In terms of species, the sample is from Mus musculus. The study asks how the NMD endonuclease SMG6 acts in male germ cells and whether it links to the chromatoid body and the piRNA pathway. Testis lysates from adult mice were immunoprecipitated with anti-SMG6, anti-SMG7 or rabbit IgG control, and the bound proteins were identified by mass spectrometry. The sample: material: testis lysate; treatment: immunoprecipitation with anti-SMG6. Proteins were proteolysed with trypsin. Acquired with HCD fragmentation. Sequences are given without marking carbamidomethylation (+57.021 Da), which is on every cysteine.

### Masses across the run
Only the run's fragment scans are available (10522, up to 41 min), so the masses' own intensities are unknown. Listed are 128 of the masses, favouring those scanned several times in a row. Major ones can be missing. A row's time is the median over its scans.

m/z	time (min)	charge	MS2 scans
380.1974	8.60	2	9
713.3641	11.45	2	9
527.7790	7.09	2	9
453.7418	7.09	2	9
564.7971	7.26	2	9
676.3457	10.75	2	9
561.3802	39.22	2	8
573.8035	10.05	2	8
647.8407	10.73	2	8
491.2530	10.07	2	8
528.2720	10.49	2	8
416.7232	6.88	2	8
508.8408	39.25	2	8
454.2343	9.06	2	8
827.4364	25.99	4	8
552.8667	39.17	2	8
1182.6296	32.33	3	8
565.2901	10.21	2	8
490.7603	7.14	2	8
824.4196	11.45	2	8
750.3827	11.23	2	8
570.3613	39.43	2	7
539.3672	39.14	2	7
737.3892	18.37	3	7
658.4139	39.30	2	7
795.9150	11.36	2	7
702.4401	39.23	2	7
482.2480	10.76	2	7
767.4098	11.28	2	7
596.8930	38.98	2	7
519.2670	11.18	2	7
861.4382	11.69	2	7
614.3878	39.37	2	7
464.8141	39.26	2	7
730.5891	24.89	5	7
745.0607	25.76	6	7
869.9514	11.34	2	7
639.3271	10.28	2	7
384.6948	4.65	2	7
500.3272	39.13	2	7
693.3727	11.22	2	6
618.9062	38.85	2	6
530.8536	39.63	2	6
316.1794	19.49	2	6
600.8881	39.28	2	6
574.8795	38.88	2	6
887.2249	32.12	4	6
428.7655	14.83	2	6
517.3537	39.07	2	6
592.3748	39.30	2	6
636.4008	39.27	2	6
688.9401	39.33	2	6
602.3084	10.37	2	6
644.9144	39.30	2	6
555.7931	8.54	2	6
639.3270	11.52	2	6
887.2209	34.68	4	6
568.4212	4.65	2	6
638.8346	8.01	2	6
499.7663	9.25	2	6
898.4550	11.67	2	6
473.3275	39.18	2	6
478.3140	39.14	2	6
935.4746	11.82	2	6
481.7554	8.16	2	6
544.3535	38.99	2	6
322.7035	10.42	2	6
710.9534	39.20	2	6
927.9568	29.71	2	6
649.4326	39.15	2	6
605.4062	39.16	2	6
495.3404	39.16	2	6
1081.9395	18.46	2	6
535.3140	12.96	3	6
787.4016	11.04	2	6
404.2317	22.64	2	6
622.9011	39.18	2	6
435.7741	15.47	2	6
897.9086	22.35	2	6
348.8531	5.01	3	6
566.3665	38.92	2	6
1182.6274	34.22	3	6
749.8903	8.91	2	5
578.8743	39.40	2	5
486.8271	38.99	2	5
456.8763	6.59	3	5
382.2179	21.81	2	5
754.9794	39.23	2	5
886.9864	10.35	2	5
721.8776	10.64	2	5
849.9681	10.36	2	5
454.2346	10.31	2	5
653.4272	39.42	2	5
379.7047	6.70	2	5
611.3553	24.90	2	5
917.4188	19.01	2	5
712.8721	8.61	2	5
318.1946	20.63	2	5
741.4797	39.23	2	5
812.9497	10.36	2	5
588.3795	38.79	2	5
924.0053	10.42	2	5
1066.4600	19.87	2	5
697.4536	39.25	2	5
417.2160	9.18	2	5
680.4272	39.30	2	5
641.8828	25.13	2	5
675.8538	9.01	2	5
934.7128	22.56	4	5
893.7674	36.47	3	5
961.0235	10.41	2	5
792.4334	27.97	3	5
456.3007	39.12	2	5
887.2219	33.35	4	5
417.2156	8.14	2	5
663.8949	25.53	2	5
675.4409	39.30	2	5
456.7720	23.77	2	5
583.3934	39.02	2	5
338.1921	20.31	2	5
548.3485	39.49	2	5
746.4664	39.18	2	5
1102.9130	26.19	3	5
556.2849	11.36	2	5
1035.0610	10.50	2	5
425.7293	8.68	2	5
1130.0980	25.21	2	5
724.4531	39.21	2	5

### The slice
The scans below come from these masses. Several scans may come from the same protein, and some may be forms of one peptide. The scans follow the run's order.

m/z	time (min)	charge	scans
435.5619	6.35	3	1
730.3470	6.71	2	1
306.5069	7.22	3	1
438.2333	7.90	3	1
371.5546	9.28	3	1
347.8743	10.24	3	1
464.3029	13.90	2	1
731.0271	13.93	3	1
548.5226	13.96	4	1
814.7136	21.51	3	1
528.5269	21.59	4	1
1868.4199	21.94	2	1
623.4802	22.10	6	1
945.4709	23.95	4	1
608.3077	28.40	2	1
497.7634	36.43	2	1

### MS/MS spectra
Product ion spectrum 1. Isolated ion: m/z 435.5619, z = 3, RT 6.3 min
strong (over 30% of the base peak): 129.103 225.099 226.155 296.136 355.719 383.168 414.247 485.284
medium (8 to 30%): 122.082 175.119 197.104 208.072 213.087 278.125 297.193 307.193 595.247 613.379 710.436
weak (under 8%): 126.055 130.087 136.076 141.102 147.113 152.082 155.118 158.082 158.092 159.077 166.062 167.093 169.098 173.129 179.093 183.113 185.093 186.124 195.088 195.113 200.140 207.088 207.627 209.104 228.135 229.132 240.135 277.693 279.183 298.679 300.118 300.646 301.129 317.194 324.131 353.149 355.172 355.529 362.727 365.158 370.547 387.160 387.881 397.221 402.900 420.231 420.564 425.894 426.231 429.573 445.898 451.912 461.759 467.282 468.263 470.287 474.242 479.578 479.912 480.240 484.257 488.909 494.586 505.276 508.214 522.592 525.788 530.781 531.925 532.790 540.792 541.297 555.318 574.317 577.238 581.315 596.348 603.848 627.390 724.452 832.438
Ion assignments: 175.119 = y1; 317.194 = y3; 414.247 = y4; 207.627 = y4^2+; 485.284 = y5; 613.379 = y6; 307.193 = y6^2+; 710.436 = y7; 355.719 = y7^2+; 461.759 = y9^2+; 505.276 = y10^2+; 540.792 = y11^2+; 225.099 = b2; 296.136 = b3; 383.168 = b4; 595.247 = b6; 158.092 = y1-NH3; 229.132 = y2-NH3; 397.221 = y4-NH3; 596.348 = y6-NH3; 298.679 = y6-NH3^2+; 207.088 = b2-H2O; 278.125 = b3-H2O; 365.158 = b4-H2O; 577.238 = b6-H2O; 197.104 = a2; 355.172 = a4; 141.102 = internal AP-CO; 159.077 = internal AS; 169.098 = internal AP; 185.093 = internal SP; 200.140 = internal KA; 209.104 = internal HA; 213.087 = internal PD; 226.155 = internal PK; 240.135 = internal APA; 297.193 = internal PKA; 300.118 = internal SPD; 541.297 = y11^2+ M+1
Peptide call: SHASPDPKAPAAR
Match probability: 0.99
Source protein: Metaxin-1 (Mtx1, A0A6I8MWZ8)

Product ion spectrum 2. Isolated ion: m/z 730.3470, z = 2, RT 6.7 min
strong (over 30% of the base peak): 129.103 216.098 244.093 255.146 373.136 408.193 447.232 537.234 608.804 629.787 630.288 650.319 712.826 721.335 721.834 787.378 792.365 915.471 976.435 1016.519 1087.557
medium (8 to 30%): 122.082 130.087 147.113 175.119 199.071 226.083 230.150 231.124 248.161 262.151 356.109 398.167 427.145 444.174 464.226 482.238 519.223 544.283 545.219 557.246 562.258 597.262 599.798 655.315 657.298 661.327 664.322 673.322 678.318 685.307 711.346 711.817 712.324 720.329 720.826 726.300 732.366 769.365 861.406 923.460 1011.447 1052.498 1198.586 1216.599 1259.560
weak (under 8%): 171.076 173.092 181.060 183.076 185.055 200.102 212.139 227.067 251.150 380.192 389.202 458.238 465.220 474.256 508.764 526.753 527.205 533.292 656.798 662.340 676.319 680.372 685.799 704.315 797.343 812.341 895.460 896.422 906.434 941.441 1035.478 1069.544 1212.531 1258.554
Ion assignments: 147.113 = y1; 248.161 = y2; 408.193 = y3; 537.234 = y4; 650.319 = y5; 787.378 = y6; 915.471 = y7; 458.238 = y7^2+; 1016.519 = y8; 508.764 = y8^2+; 1087.557 = y9; 544.283 = y9^2+; 1216.599 = y10; 608.804 = y10^2+; 244.093 = b2; 373.136 = b3; 444.174 = b4; 545.219 = b5; 673.322 = b6; 923.460 = b8; 1052.498 = b9; 526.753 = b9^2+; 1212.531 = b10; 657.298 = b11^2+; 129.103 = y1-H2O; 130.087 = y1-NH3; 230.150 = y2-H2O; 519.223 = y4-H2O; 769.365 = y6-H2O; 1069.544 = y9-H2O; 1198.586 = y10-H2O; 599.798 = y10-H2O^2+; 664.322 = y11-H2O^2+; 226.083 = b2-H2O; 227.067 = b2-NH3; 356.109 = b3-NH3; 427.145 = b4-NH3; 527.205 = b5-H2O; 792.365 = b7-H2O; 906.434 = b8-NH3; 1035.478 = b9-NH3; 216.098 = a2; 895.460 = a8; 721.335 = precursor-H2O^2+; 721.834 = precursor-NH3^2+; 173.092 = internal AT; 251.150 = internal HL; 380.192 = internal HLE
Peptide call: NEEATKHLECTK
Match probability: 0.99
Source protein: RNA-binding protein FXR1 (Fxr1, Q61584)

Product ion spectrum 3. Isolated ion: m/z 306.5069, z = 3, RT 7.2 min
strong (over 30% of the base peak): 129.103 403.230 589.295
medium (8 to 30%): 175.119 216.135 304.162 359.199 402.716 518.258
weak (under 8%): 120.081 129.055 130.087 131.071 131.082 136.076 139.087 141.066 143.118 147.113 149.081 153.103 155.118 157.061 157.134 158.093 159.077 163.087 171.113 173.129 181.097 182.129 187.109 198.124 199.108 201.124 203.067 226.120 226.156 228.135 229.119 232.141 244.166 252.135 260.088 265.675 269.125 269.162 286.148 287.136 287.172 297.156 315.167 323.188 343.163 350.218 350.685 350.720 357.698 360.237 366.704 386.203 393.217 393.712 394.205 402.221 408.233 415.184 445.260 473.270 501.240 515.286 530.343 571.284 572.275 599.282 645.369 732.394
Ion assignments: 175.119 = y1; 304.162 = y2; 403.230 = y3; 518.258 = y4; 589.295 = y5; 359.199 = y6^2+; 402.716 = y7^2+; 201.124 = b2; 515.286 = b5; 158.093 = y1-NH3; 287.136 = y2-NH3; 386.203 = y3-NH3; 571.284 = y5-H2O; 572.275 = y5-NH3; 350.685 = y6-NH3^2+; 393.712 = y7-H2O^2+; 394.205 = y7-NH3^2+; 173.129 = a2; 198.124 = internal SK-H2O; 216.135 = internal SK; 229.119 = internal VE; 269.162 = internal SKA-H2O; 287.172 = internal SKA; 315.167 = internal KAD; 415.184 = internal ADVE
Peptide call: LSKADVER
Match probability: 0.99
Source protein: 26S proteasome non-ATPase regulatory subunit 11 (Psmd11, Q8BG32)

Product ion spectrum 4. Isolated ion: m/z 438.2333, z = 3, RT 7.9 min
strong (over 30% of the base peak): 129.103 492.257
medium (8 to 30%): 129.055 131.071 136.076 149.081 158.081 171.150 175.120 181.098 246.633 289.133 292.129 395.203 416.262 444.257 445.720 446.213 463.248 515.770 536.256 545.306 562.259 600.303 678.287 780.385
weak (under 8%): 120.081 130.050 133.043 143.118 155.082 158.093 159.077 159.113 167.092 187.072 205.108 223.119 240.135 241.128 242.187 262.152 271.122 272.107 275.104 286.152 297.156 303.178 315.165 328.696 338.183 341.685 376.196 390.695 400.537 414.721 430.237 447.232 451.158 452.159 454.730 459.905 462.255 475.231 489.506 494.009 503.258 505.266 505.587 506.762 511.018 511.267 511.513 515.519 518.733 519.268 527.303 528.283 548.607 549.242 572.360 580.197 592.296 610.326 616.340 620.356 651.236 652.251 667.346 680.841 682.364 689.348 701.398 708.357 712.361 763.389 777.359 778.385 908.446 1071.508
Ion assignments: 175.120 = y1; 338.183 = y2; 395.203 = y3; 492.257 = y4; 246.633 = y4^2+; 620.356 = y5; 780.385 = y6; 390.695 = y6^2+; 908.446 = y7; 454.730 = y7^2+; 1071.508 = y8; 536.256 = y8^2+; 600.303 = y9^2+; 400.537 = y9^3+; 242.187 = b2; 158.093 = y1-NH3; 475.231 = y4-NH3; 446.213 = y7-NH3^2+; 452.159 = internal YQC; 133.043 = imm(C(cam)); 136.076 = imm(Y)
Peptide call: LKYQCKPGYR
Match probability: 0.99
Source protein: Zona pellucida sperm-binding protein 3 receptor (Zp3r, Q60736)

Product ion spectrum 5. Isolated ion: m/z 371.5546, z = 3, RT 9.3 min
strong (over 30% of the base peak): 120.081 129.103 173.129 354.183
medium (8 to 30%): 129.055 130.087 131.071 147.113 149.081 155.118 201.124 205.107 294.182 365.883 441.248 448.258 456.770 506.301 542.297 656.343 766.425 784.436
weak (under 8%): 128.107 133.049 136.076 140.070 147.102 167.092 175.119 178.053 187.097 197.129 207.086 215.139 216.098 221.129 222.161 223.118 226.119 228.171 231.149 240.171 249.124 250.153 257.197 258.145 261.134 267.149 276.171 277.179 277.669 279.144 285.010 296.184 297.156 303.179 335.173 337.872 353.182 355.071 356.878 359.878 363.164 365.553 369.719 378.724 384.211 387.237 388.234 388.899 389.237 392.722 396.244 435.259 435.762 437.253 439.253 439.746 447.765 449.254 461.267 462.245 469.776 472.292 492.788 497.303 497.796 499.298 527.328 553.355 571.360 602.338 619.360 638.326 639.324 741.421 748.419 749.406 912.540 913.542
Ion assignments: 147.113 = y1; 294.182 = y2; 441.248 = y3; 221.129 = y3^2+; 542.297 = y4; 656.343 = y5; 784.436 = y6; 392.722 = y6^2+; 912.540 = y7; 456.770 = y7^2+; 506.301 = y8^2+; 337.872 = y8^3+; 201.124 = b2; 571.360 = b5; 129.103 = y1-H2O; 130.087 = y1-NH3; 276.171 = y2-H2O; 638.326 = y5-H2O; 766.425 = y6-H2O; 384.211 = y6-NH3^2+; 447.765 = y7-H2O^2+; 448.258 = y7-NH3^2+; 497.303 = y8-H2O^2+; 497.796 = y8-NH3^2+; 277.179 = b5-H2O^2+; 277.669 = b5-NH3^2+; 173.129 = a2; 365.553 = precursor-H2O^3+; 365.883 = precursor-NH3^3+; 216.098 = internal NT; 228.171 = internal VK; 249.124 = internal TF; 257.197 = internal KK; 363.164 = internal NTF; 472.292 = internal KKNT; 120.081 = imm(F); 913.542 = y7 M+1
Peptide call: TVKKNTFFK
Match probability: 0.99
Source protein: RNA-binding protein FXR1 (Fxr1, Q61584)

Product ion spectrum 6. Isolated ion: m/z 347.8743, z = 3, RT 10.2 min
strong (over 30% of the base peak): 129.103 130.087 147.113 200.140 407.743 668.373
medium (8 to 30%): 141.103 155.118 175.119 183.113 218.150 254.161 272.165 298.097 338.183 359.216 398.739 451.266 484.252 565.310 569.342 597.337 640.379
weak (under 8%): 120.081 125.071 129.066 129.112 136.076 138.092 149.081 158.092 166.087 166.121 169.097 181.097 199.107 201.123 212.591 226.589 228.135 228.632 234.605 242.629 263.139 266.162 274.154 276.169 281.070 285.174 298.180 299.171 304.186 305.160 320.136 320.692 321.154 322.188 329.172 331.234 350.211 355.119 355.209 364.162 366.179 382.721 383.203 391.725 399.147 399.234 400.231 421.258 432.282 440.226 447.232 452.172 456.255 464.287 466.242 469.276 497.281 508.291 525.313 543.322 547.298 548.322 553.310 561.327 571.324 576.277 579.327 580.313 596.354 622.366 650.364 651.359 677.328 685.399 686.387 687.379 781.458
Ion assignments: 147.113 = y1; 218.150 = y2; 331.234 = y3; 166.121 = y3^2+; 432.282 = y4; 561.327 = y5; 359.216 = y6^2+; 407.743 = y7^2+; 464.287 = y8^2+; 228.135 = b2; 129.103 = y1-H2O; 130.087 = y1-NH3; 201.123 = y2-NH3; 272.165 = y5-H2O^2+; 350.211 = y6-H2O^2+; 398.739 = y7-H2O^2+; 399.234 = y7-NH3^2+; 200.140 = a2; 254.161 = internal PR; 383.203 = internal PRE; 484.252 = internal PRET; 597.337 = internal PRETL; 668.373 = internal PRETLA
Peptide call: NLPRETLAK
Match probability: 0.99
Source protein: RNA-binding protein FXR1 (Fxr1, Q61584)

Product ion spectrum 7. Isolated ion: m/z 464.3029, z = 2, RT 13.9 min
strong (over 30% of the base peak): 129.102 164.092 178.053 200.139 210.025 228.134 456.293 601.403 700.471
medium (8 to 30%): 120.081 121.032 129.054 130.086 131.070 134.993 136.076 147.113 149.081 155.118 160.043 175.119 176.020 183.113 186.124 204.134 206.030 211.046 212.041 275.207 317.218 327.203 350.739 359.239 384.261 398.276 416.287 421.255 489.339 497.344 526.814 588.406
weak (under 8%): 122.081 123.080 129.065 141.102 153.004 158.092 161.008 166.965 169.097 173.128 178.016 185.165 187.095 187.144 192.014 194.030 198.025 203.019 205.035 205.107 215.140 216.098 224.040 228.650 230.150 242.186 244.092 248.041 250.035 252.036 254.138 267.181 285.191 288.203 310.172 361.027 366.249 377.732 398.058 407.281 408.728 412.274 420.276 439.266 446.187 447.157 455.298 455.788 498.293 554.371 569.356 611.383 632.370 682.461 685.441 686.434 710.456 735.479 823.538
Ion assignments: 147.113 = y1; 204.134 = y2; 317.218 = y3; 416.287 = y4; 601.403 = y6; 700.471 = y7; 350.739 = y7^2+; 407.281 = y8^2+; 228.134 = b2; 327.203 = b3; 611.383 = b6; 129.102 = y1-H2O; 130.086 = y1-NH3; 186.124 = y2-H2O; 398.276 = y4-H2O; 310.172 = b3-NH3; 200.139 = a2; 455.298 = precursor-H2O^2+; 455.788 = precursor-NH3^2+; 285.191 = internal VGK; 384.261 = internal VGKV
Peptide call: NLVGKVIGK
Match probability: 0.99
Source protein: RNA-binding protein FXR1 (Fxr1, Q61584) (or a close relative)

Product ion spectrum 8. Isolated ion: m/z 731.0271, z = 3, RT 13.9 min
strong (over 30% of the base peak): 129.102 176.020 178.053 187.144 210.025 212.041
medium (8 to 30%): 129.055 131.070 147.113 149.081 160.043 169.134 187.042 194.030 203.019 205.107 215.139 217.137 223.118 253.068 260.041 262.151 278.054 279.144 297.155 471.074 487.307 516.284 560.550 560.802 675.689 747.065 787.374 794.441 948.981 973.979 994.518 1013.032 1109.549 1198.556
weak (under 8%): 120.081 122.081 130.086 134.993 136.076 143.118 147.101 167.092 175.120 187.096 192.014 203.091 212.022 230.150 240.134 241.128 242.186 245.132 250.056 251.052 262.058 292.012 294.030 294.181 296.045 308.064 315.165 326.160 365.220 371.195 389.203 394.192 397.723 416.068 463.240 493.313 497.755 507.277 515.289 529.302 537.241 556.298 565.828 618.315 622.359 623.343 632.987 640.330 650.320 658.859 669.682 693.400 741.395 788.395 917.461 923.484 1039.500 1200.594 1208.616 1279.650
Against scan 2, the neutral mass is about 731.38 Da heavier. The peaks in common include scan 2's y1, y4, y5 and y6.
Ion assignments: 147.113 = y1; 537.241 = y4; 650.320 = y5; 787.374 = y6; 394.192 = y6^2+; 973.979 = y16^2+; 1039.500 = y17^2+; 245.132 = b2; 129.102 = y1-H2O; 130.086 = y1-NH3; 230.150 = y2-H2O; 217.137 = a2
Peptide call: LMLMSRNEEATKHLECTK
Match probability: 0.90
Source protein: RNA-binding protein FXR1 (Fxr1, Q61584)

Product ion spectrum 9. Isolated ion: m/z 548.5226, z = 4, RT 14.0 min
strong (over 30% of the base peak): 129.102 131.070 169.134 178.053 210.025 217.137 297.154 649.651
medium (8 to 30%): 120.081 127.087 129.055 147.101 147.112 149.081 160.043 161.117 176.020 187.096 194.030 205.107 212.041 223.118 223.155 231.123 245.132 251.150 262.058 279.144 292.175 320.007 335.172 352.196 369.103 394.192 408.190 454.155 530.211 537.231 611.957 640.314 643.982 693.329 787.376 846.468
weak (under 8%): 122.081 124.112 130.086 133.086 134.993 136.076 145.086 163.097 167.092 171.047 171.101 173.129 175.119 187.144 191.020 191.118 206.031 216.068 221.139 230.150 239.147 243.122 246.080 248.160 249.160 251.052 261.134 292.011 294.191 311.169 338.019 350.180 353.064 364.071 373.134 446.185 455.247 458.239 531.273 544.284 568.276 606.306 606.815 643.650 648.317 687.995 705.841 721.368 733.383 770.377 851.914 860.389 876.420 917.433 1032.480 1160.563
The same neutral mass as scan 8, in a different charge state and at about the same time. The peaks in common include scan 8's b2, y1, y4, y6 and y6^2+.
Ion assignments: 147.112 = y1; 248.160 = y2; 408.190 = y3; 537.231 = y4; 787.376 = y6; 394.192 = y6^2+; 458.239 = y7^2+; 544.284 = y9^2+; 851.914 = y14^2+; 568.276 = y14^3+; 917.433 = y15^2+; 611.957 = y15^3+; 649.651 = y16^3+; 693.329 = y17^3+; 245.132 = b2; 129.102 = y1-H2O; 130.086 = y1-NH3; 230.150 = y2-H2O; 217.137 = a2; 373.134 = internal NEE
Peptide call: LMLMSRNEEATKHLECTK
Match probability: 0.99
Source protein: RNA-binding protein FXR1 (Fxr1, Q61584)

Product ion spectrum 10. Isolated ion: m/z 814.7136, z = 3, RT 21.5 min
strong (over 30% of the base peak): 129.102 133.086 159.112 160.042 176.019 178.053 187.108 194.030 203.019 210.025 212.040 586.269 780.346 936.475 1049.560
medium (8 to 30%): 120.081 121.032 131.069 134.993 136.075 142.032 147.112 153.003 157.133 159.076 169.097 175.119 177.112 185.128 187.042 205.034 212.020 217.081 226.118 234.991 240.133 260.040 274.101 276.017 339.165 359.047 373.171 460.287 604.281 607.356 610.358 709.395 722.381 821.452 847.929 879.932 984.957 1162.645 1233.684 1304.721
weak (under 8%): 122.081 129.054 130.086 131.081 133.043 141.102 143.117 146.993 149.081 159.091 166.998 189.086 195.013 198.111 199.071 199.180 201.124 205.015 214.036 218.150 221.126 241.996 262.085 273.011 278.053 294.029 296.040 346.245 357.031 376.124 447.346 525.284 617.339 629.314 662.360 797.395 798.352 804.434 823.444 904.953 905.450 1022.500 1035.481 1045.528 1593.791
Ion assignments: 147.112 = y1; 218.150 = y2; 346.245 = y3; 460.287 = y4; 607.356 = y5; 722.381 = y6; 821.452 = y7; 936.475 = y8; 1049.560 = y9; 525.284 = y9^2+; 1162.645 = y10; 1233.684 = y11; 617.339 = y11^2+; 1304.721 = y12; 1593.791 = y14; 797.395 = y14^2+; 847.929 = y15^2+; 904.953 = y16^2+; 984.957 = y17^2+; 1035.481 = y18^2+; 187.108 = b2; 373.171 = b4; 129.102 = y1-H2O; 130.086 = y1-NH3; 201.124 = y2-NH3; 169.097 = b2-H2O; 240.133 = b3-H2O; 159.112 = a2; 274.101 = internal SAD; 120.081 = imm(F); 133.043 = imm(C(cam)); 905.450 = y16^2+ M+1
Peptide call: VSADTCNTCEAALLDVDFNKAK
Match probability: 0.99
Source protein: DNA topoisomerase 3-beta-1 (Top3b, Q9Z321)

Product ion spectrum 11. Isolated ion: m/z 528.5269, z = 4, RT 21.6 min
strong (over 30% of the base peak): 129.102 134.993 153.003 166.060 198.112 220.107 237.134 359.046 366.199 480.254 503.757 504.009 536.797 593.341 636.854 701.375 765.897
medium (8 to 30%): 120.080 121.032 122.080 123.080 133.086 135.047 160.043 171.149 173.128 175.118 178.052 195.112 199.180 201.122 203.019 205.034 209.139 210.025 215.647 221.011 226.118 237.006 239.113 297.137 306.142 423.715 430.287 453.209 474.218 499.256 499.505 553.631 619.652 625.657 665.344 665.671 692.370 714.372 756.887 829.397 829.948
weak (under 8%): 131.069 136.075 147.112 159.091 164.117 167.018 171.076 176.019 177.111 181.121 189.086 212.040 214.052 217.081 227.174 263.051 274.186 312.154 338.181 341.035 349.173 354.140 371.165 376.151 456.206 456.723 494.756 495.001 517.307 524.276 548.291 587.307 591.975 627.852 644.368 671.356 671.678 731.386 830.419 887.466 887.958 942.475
Ion assignments: 175.118 = y1; 274.186 = y2; 430.287 = y3; 215.647 = y3^2+; 731.386 = y5; 366.199 = y5^2+; 423.715 = y6^2+; 480.254 = y7^2+; 536.797 = y8^2+; 593.341 = y9^2+; 636.854 = y10^2+; 701.375 = y11^2+; 765.897 = y12^2+; 829.948 = y13^2+; 553.631 = y13^3+; 591.975 = y14^3+; 625.657 = y15^3+; 503.757 = y16^4+; 237.134 = b2; 338.181 = b3; 453.209 = b4; 714.372 = y5-NH3; 829.397 = y6-NH3; 942.475 = y7-NH3; 627.852 = y10-H2O^2+; 692.370 = y11-H2O^2+; 756.887 = y12-H2O^2+; 209.139 = a2; 173.128 = internal SL-CO; 189.086 = internal TD-CO; 199.180 = internal LL-CO; 201.122 = internal SL; 217.081 = internal TD; 227.174 = internal LL; 239.113 = internal HT; 354.140 = internal HTD; 474.218 = internal TDKE; 159.091 = imm(W); 504.009 = y16^4+ M+1
Peptide call: VHTDKEESLLLDWDRVR
Match probability: 0.99
Source protein: DNA topoisomerase 3-beta-1 (Top3b, Q9Z321)

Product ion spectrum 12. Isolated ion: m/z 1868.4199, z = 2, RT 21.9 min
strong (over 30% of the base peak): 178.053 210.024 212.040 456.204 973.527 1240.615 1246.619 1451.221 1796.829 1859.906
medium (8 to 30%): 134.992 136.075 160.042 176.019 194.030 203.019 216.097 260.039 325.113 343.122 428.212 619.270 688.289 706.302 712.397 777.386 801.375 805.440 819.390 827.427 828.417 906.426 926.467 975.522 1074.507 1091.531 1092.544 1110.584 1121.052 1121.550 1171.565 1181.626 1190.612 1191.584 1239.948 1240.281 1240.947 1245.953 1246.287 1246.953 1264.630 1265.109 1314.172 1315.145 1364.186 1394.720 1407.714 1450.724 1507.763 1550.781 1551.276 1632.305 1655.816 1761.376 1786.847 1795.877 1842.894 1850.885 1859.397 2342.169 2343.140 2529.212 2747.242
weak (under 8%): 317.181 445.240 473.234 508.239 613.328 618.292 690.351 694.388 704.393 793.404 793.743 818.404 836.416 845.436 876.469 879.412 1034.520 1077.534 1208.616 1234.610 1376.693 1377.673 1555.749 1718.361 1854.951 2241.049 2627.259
Ion assignments: 704.393 = y6; 805.440 = y7; 876.469 = y8; 973.527 = y9; 1110.584 = y10; 1181.626 = y11; 1655.816 = y15; 1077.534 = y20^2+; 2241.049 = y21; 1121.052 = y21^2+; 2342.169 = y22; 1171.565 = y22^2+; 1264.630 = y24^2+; 2627.259 = y25; 1314.172 = y25^2+; 1450.724 = y28^2+; 1550.781 = y30^2+; 1632.305 = y31^2+; 216.097 = b2; 473.234 = b5; 836.416 = b8; 1208.616 = b12; 1394.720 = b14; 1795.877 = y35-NH3^2+; 343.122 = b4-NH3; 456.204 = b5-NH3; 618.292 = b6-H2O; 619.270 = b6-NH3; 706.302 = b7-NH3; 818.404 = b8-H2O; 819.390 = b8-NH3; 906.426 = b9-NH3; 1091.531 = b11-H2O; 1190.612 = b12-H2O; 1191.584 = b12-NH3; 1376.693 = b14-H2O; 1377.673 = b14-NH3; 1786.847 = b35-NH3^2+; 445.240 = a5; 1859.397 = precursor-H2O^2+; 1859.906 = precursor-NH3^2+; 613.328 = internal PATNTK; 136.075 = imm(Y); 1092.544 = b11-H2O M+1; 1121.550 = y21^2+ M+1; 1451.221 = y28^2+ M+1; 1551.276 = y30^2+ M+1
Peptide call: QSSGLYSLSSVVSVTSSSQPVTCNVAHPATNTKVDK
Match probability: 0.90

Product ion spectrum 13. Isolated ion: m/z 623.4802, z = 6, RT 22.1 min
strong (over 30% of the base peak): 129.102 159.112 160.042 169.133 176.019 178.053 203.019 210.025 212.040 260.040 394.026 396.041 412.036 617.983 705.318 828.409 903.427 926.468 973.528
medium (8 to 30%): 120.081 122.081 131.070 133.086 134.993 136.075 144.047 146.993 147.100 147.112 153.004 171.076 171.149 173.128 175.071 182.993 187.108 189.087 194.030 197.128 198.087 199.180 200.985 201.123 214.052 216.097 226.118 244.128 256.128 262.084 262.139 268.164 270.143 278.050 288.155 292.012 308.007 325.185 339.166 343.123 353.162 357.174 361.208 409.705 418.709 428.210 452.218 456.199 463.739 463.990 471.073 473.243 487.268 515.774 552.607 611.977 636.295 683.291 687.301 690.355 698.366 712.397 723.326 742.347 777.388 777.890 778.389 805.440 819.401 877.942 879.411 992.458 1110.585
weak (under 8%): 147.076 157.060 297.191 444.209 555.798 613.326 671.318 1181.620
The same neutral mass as scan 12, at another charge and at about the same time. Shared peaks include that scan's b2, y7, y9, y10 and y11.
Ion assignments: 147.112 = y1; 262.139 = y2; 361.208 = y3; 805.440 = y7; 973.528 = y9; 487.268 = y9^2+; 325.185 = y9^3+; 1110.585 = y10; 555.798 = y10^2+; 1181.620 = y11; 777.890 = y14^2+; 828.409 = y15^2+; 552.607 = y15^3+; 877.942 = y16^2+; 926.468 = y17^2+; 617.983 = y17^3+; 216.097 = b2; 636.295 = b6; 723.326 = b7; 129.102 = y1-H2O; 244.128 = y2-H2O; 198.087 = b2-H2O; 343.123 = b4-NH3; 705.318 = b7-H2O; 992.458 = b10-H2O; 270.143 = internal PAT; 288.155 = internal SLS; 613.326 = internal PATNTK; 671.318 = internal PVTCNV; 136.075 = imm(Y); 778.389 = y14^2+ M+1
Peptide call: QSSGLYSLSSVVSVTSSSQPVTCNVAHPATNTKVDK
Match probability: 0.90

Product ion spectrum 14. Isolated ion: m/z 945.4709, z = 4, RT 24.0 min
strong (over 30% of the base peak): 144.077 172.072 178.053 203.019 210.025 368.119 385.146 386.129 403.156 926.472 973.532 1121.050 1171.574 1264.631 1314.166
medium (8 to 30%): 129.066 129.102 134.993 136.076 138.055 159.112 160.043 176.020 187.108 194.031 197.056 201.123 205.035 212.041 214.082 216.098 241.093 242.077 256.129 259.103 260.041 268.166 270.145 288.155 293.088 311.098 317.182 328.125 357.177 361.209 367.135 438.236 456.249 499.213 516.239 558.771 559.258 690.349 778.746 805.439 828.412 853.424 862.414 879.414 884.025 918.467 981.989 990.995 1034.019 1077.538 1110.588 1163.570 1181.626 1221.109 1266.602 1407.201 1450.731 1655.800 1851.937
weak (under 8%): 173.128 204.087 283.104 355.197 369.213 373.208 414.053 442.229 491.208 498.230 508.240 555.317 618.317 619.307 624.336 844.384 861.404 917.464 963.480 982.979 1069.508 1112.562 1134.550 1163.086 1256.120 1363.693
Against scan 13, the neutral mass is about 43.02 Da heavier. Shared peaks include that scan's y3, y7, y9, y10, y11, y15^2+ and y17^2+.
Ion assignments: 361.209 = y3; 805.439 = y7; 973.532 = y9; 1110.588 = y10; 1181.626 = y11; 828.412 = y15^2+; 1851.937 = y17; 926.472 = y17^2+; 1034.019 = y19^2+; 1077.538 = y20^2+; 1121.050 = y21^2+; 1171.574 = y22^2+; 1221.109 = y23^2+; 1264.631 = y24^2+; 1314.166 = y25^2+; 1363.693 = y26^2+; 1407.201 = y27^2+; 1450.731 = y28^2+; 172.072 = b1; 259.103 = b2; 403.156 = b4; 516.239 = b5; 879.414 = b8; 129.102 = y1-H2O; 917.464 = y17-H2O^2+; 981.989 = y18-NH3^2+; 1256.120 = y24-NH3^2+; 241.093 = b2-H2O; 242.077 = b2-NH3; 328.125 = b3-H2O; 385.146 = b4-H2O; 386.129 = b4-NH3; 498.230 = b5-H2O; 499.213 = b5-NH3; 861.404 = b8-H2O; 1134.550 = b11-H2O; 144.077 = a1; 159.112 = internal SV-CO; 173.128 = internal SL-CO; 187.108 = internal SV; 201.123 = internal SL; 216.098 = internal SQ; 270.145 = internal PAT; 288.155 = internal SLS; 373.208 = internal SSVV; 136.076 = imm(Y)
Peptide call: [+43.0058]-QSSGLYSLSSVVSVTSSSQPVTCNVAHPATNTKVDK
Match probability: 0.90

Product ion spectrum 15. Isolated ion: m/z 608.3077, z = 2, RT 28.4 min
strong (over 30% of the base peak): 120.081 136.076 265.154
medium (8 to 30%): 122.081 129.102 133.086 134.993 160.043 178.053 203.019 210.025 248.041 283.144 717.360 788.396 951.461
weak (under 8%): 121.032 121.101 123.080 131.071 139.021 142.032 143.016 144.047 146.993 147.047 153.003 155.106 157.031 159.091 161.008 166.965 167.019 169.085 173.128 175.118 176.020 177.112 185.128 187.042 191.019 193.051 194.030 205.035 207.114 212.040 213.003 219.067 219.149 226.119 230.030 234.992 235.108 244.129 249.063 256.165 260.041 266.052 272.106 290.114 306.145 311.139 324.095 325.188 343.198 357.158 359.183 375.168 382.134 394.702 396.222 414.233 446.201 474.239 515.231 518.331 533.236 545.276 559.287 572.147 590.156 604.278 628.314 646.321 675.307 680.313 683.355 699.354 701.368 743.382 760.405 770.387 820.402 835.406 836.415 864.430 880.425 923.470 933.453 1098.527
Ion assignments: 265.154 = y2; 244.129 = b2; 375.168 = b3; 533.236 = b5; 646.321 = b6; 717.360 = b7; 359.183 = b7^2+; 788.396 = b8; 394.702 = b8^2+; 951.461 = b9; 1098.527 = b10; 226.119 = b2-H2O; 357.158 = b3-H2O; 515.231 = b5-H2O; 628.314 = b6-H2O; 699.354 = b7-H2O; 770.387 = b8-H2O; 933.453 = b9-H2O; 760.405 = a8; 923.470 = a9; 185.128 = internal AL; 207.114 = internal AY-CO; 235.108 = internal AY; 256.165 = internal ALA; 272.106 = internal MSA-H2O; 283.144 = internal YF-CO; 290.114 = internal MSA; 306.145 = internal AAY; 311.139 = internal YF; 343.198 = internal SALA; 120.081 = imm(F); 136.076 = imm(Y)
Peptide call: DKMSALAAYFV
Match probability: 0.99
Source protein: DNA topoisomerase 3-beta-1 (Top3b, Q9Z321)

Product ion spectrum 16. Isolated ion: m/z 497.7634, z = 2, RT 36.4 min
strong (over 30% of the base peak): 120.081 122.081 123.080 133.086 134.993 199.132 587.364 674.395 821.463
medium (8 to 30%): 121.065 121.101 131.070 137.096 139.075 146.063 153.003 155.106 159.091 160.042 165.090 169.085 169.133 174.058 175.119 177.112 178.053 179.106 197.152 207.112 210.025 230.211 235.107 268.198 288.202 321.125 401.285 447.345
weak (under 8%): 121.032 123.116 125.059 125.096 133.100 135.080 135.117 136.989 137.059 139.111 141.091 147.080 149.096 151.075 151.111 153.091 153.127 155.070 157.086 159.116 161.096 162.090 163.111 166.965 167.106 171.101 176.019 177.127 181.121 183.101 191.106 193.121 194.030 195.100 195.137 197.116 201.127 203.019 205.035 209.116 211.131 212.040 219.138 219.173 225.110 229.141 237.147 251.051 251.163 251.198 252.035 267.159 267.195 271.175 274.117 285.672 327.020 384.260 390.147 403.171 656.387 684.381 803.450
Ion assignments: 175.119 = y1; 288.202 = y2; 401.285 = y3; 587.364 = y4; 674.395 = y5; 821.463 = y6; 174.058 = b1; 321.125 = b2; 271.175 = y2-NH3; 384.260 = y3-NH3; 285.672 = y4-NH3^2+; 656.387 = y5-H2O; 803.450 = y6-H2O; 390.147 = b3-H2O; 146.063 = a1; 120.081 = imm(F); 159.091 = imm(W)
Peptide call: [+42.0106]-MFSWLIR
Match probability: 0.50
Next best: [+42.0106]-MFSWLLR (0.50)
Source protein: Predicted gene 3685 (Gm3685, A0AA74KSY8)

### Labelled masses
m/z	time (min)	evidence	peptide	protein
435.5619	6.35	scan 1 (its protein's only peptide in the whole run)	SHASPDPKAPAAR	Mtx1 (rests on one peptide)
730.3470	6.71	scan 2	NEEATKHLECTK	Fxr1
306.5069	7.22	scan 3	LSKADVER	Psmd11
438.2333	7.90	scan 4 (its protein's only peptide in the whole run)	LKYQCKPGYR	Zp3r (rests on one peptide)
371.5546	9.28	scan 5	TVKKNTFFK	Fxr1
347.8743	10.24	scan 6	NLPRETLAK	Fxr1
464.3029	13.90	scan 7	NLVGKVIGK	Fxr1 (or a close relative)
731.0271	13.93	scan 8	LMLMSRNEEATKHLECTK	Fxr1
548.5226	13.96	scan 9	LMLMSRNEEATKHLECTK	Fxr1
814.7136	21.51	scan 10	VSADTCNTCEAALLDVDFNKAK	Top3b
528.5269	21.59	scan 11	VHTDKEESLLLDWDRVR	Top3b
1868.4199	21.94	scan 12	QSSGLYSLSSVVSVTSSSQPVTCNVAHPATNTKVDK	-
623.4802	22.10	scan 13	QSSGLYSLSSVVSVTSSSQPVTCNVAHPATNTKVDK	-
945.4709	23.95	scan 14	[+43.0058]-QSSGLYSLSSVVSVTSSSQPVTCNVAHPATNTKVDK	-
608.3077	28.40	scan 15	DKMSALAAYFV	Top3b
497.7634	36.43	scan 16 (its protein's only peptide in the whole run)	[+42.0106]-MFSWLIR (I or L uncertain)	Predicted gene 3685 (A0AA74KSY8) (rests on one peptide)

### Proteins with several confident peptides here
- Scans 2, 5, 6, 7, 8 and 9: 5 peptides of RNA-binding protein FXR1 (Fxr1, Q61584). These scans cover residues 120-128, 196-213, 291-299 and 608-616 of its 677 residues. 1 of the peptides could also come from a close relative.
- Scans 10, 11 and 15: 3 peptides of DNA topoisomerase 3-beta-1 (Top3b, Q9Z321). These scans cover residues 247-263, 766-787 and 852-862 of its 862 residues.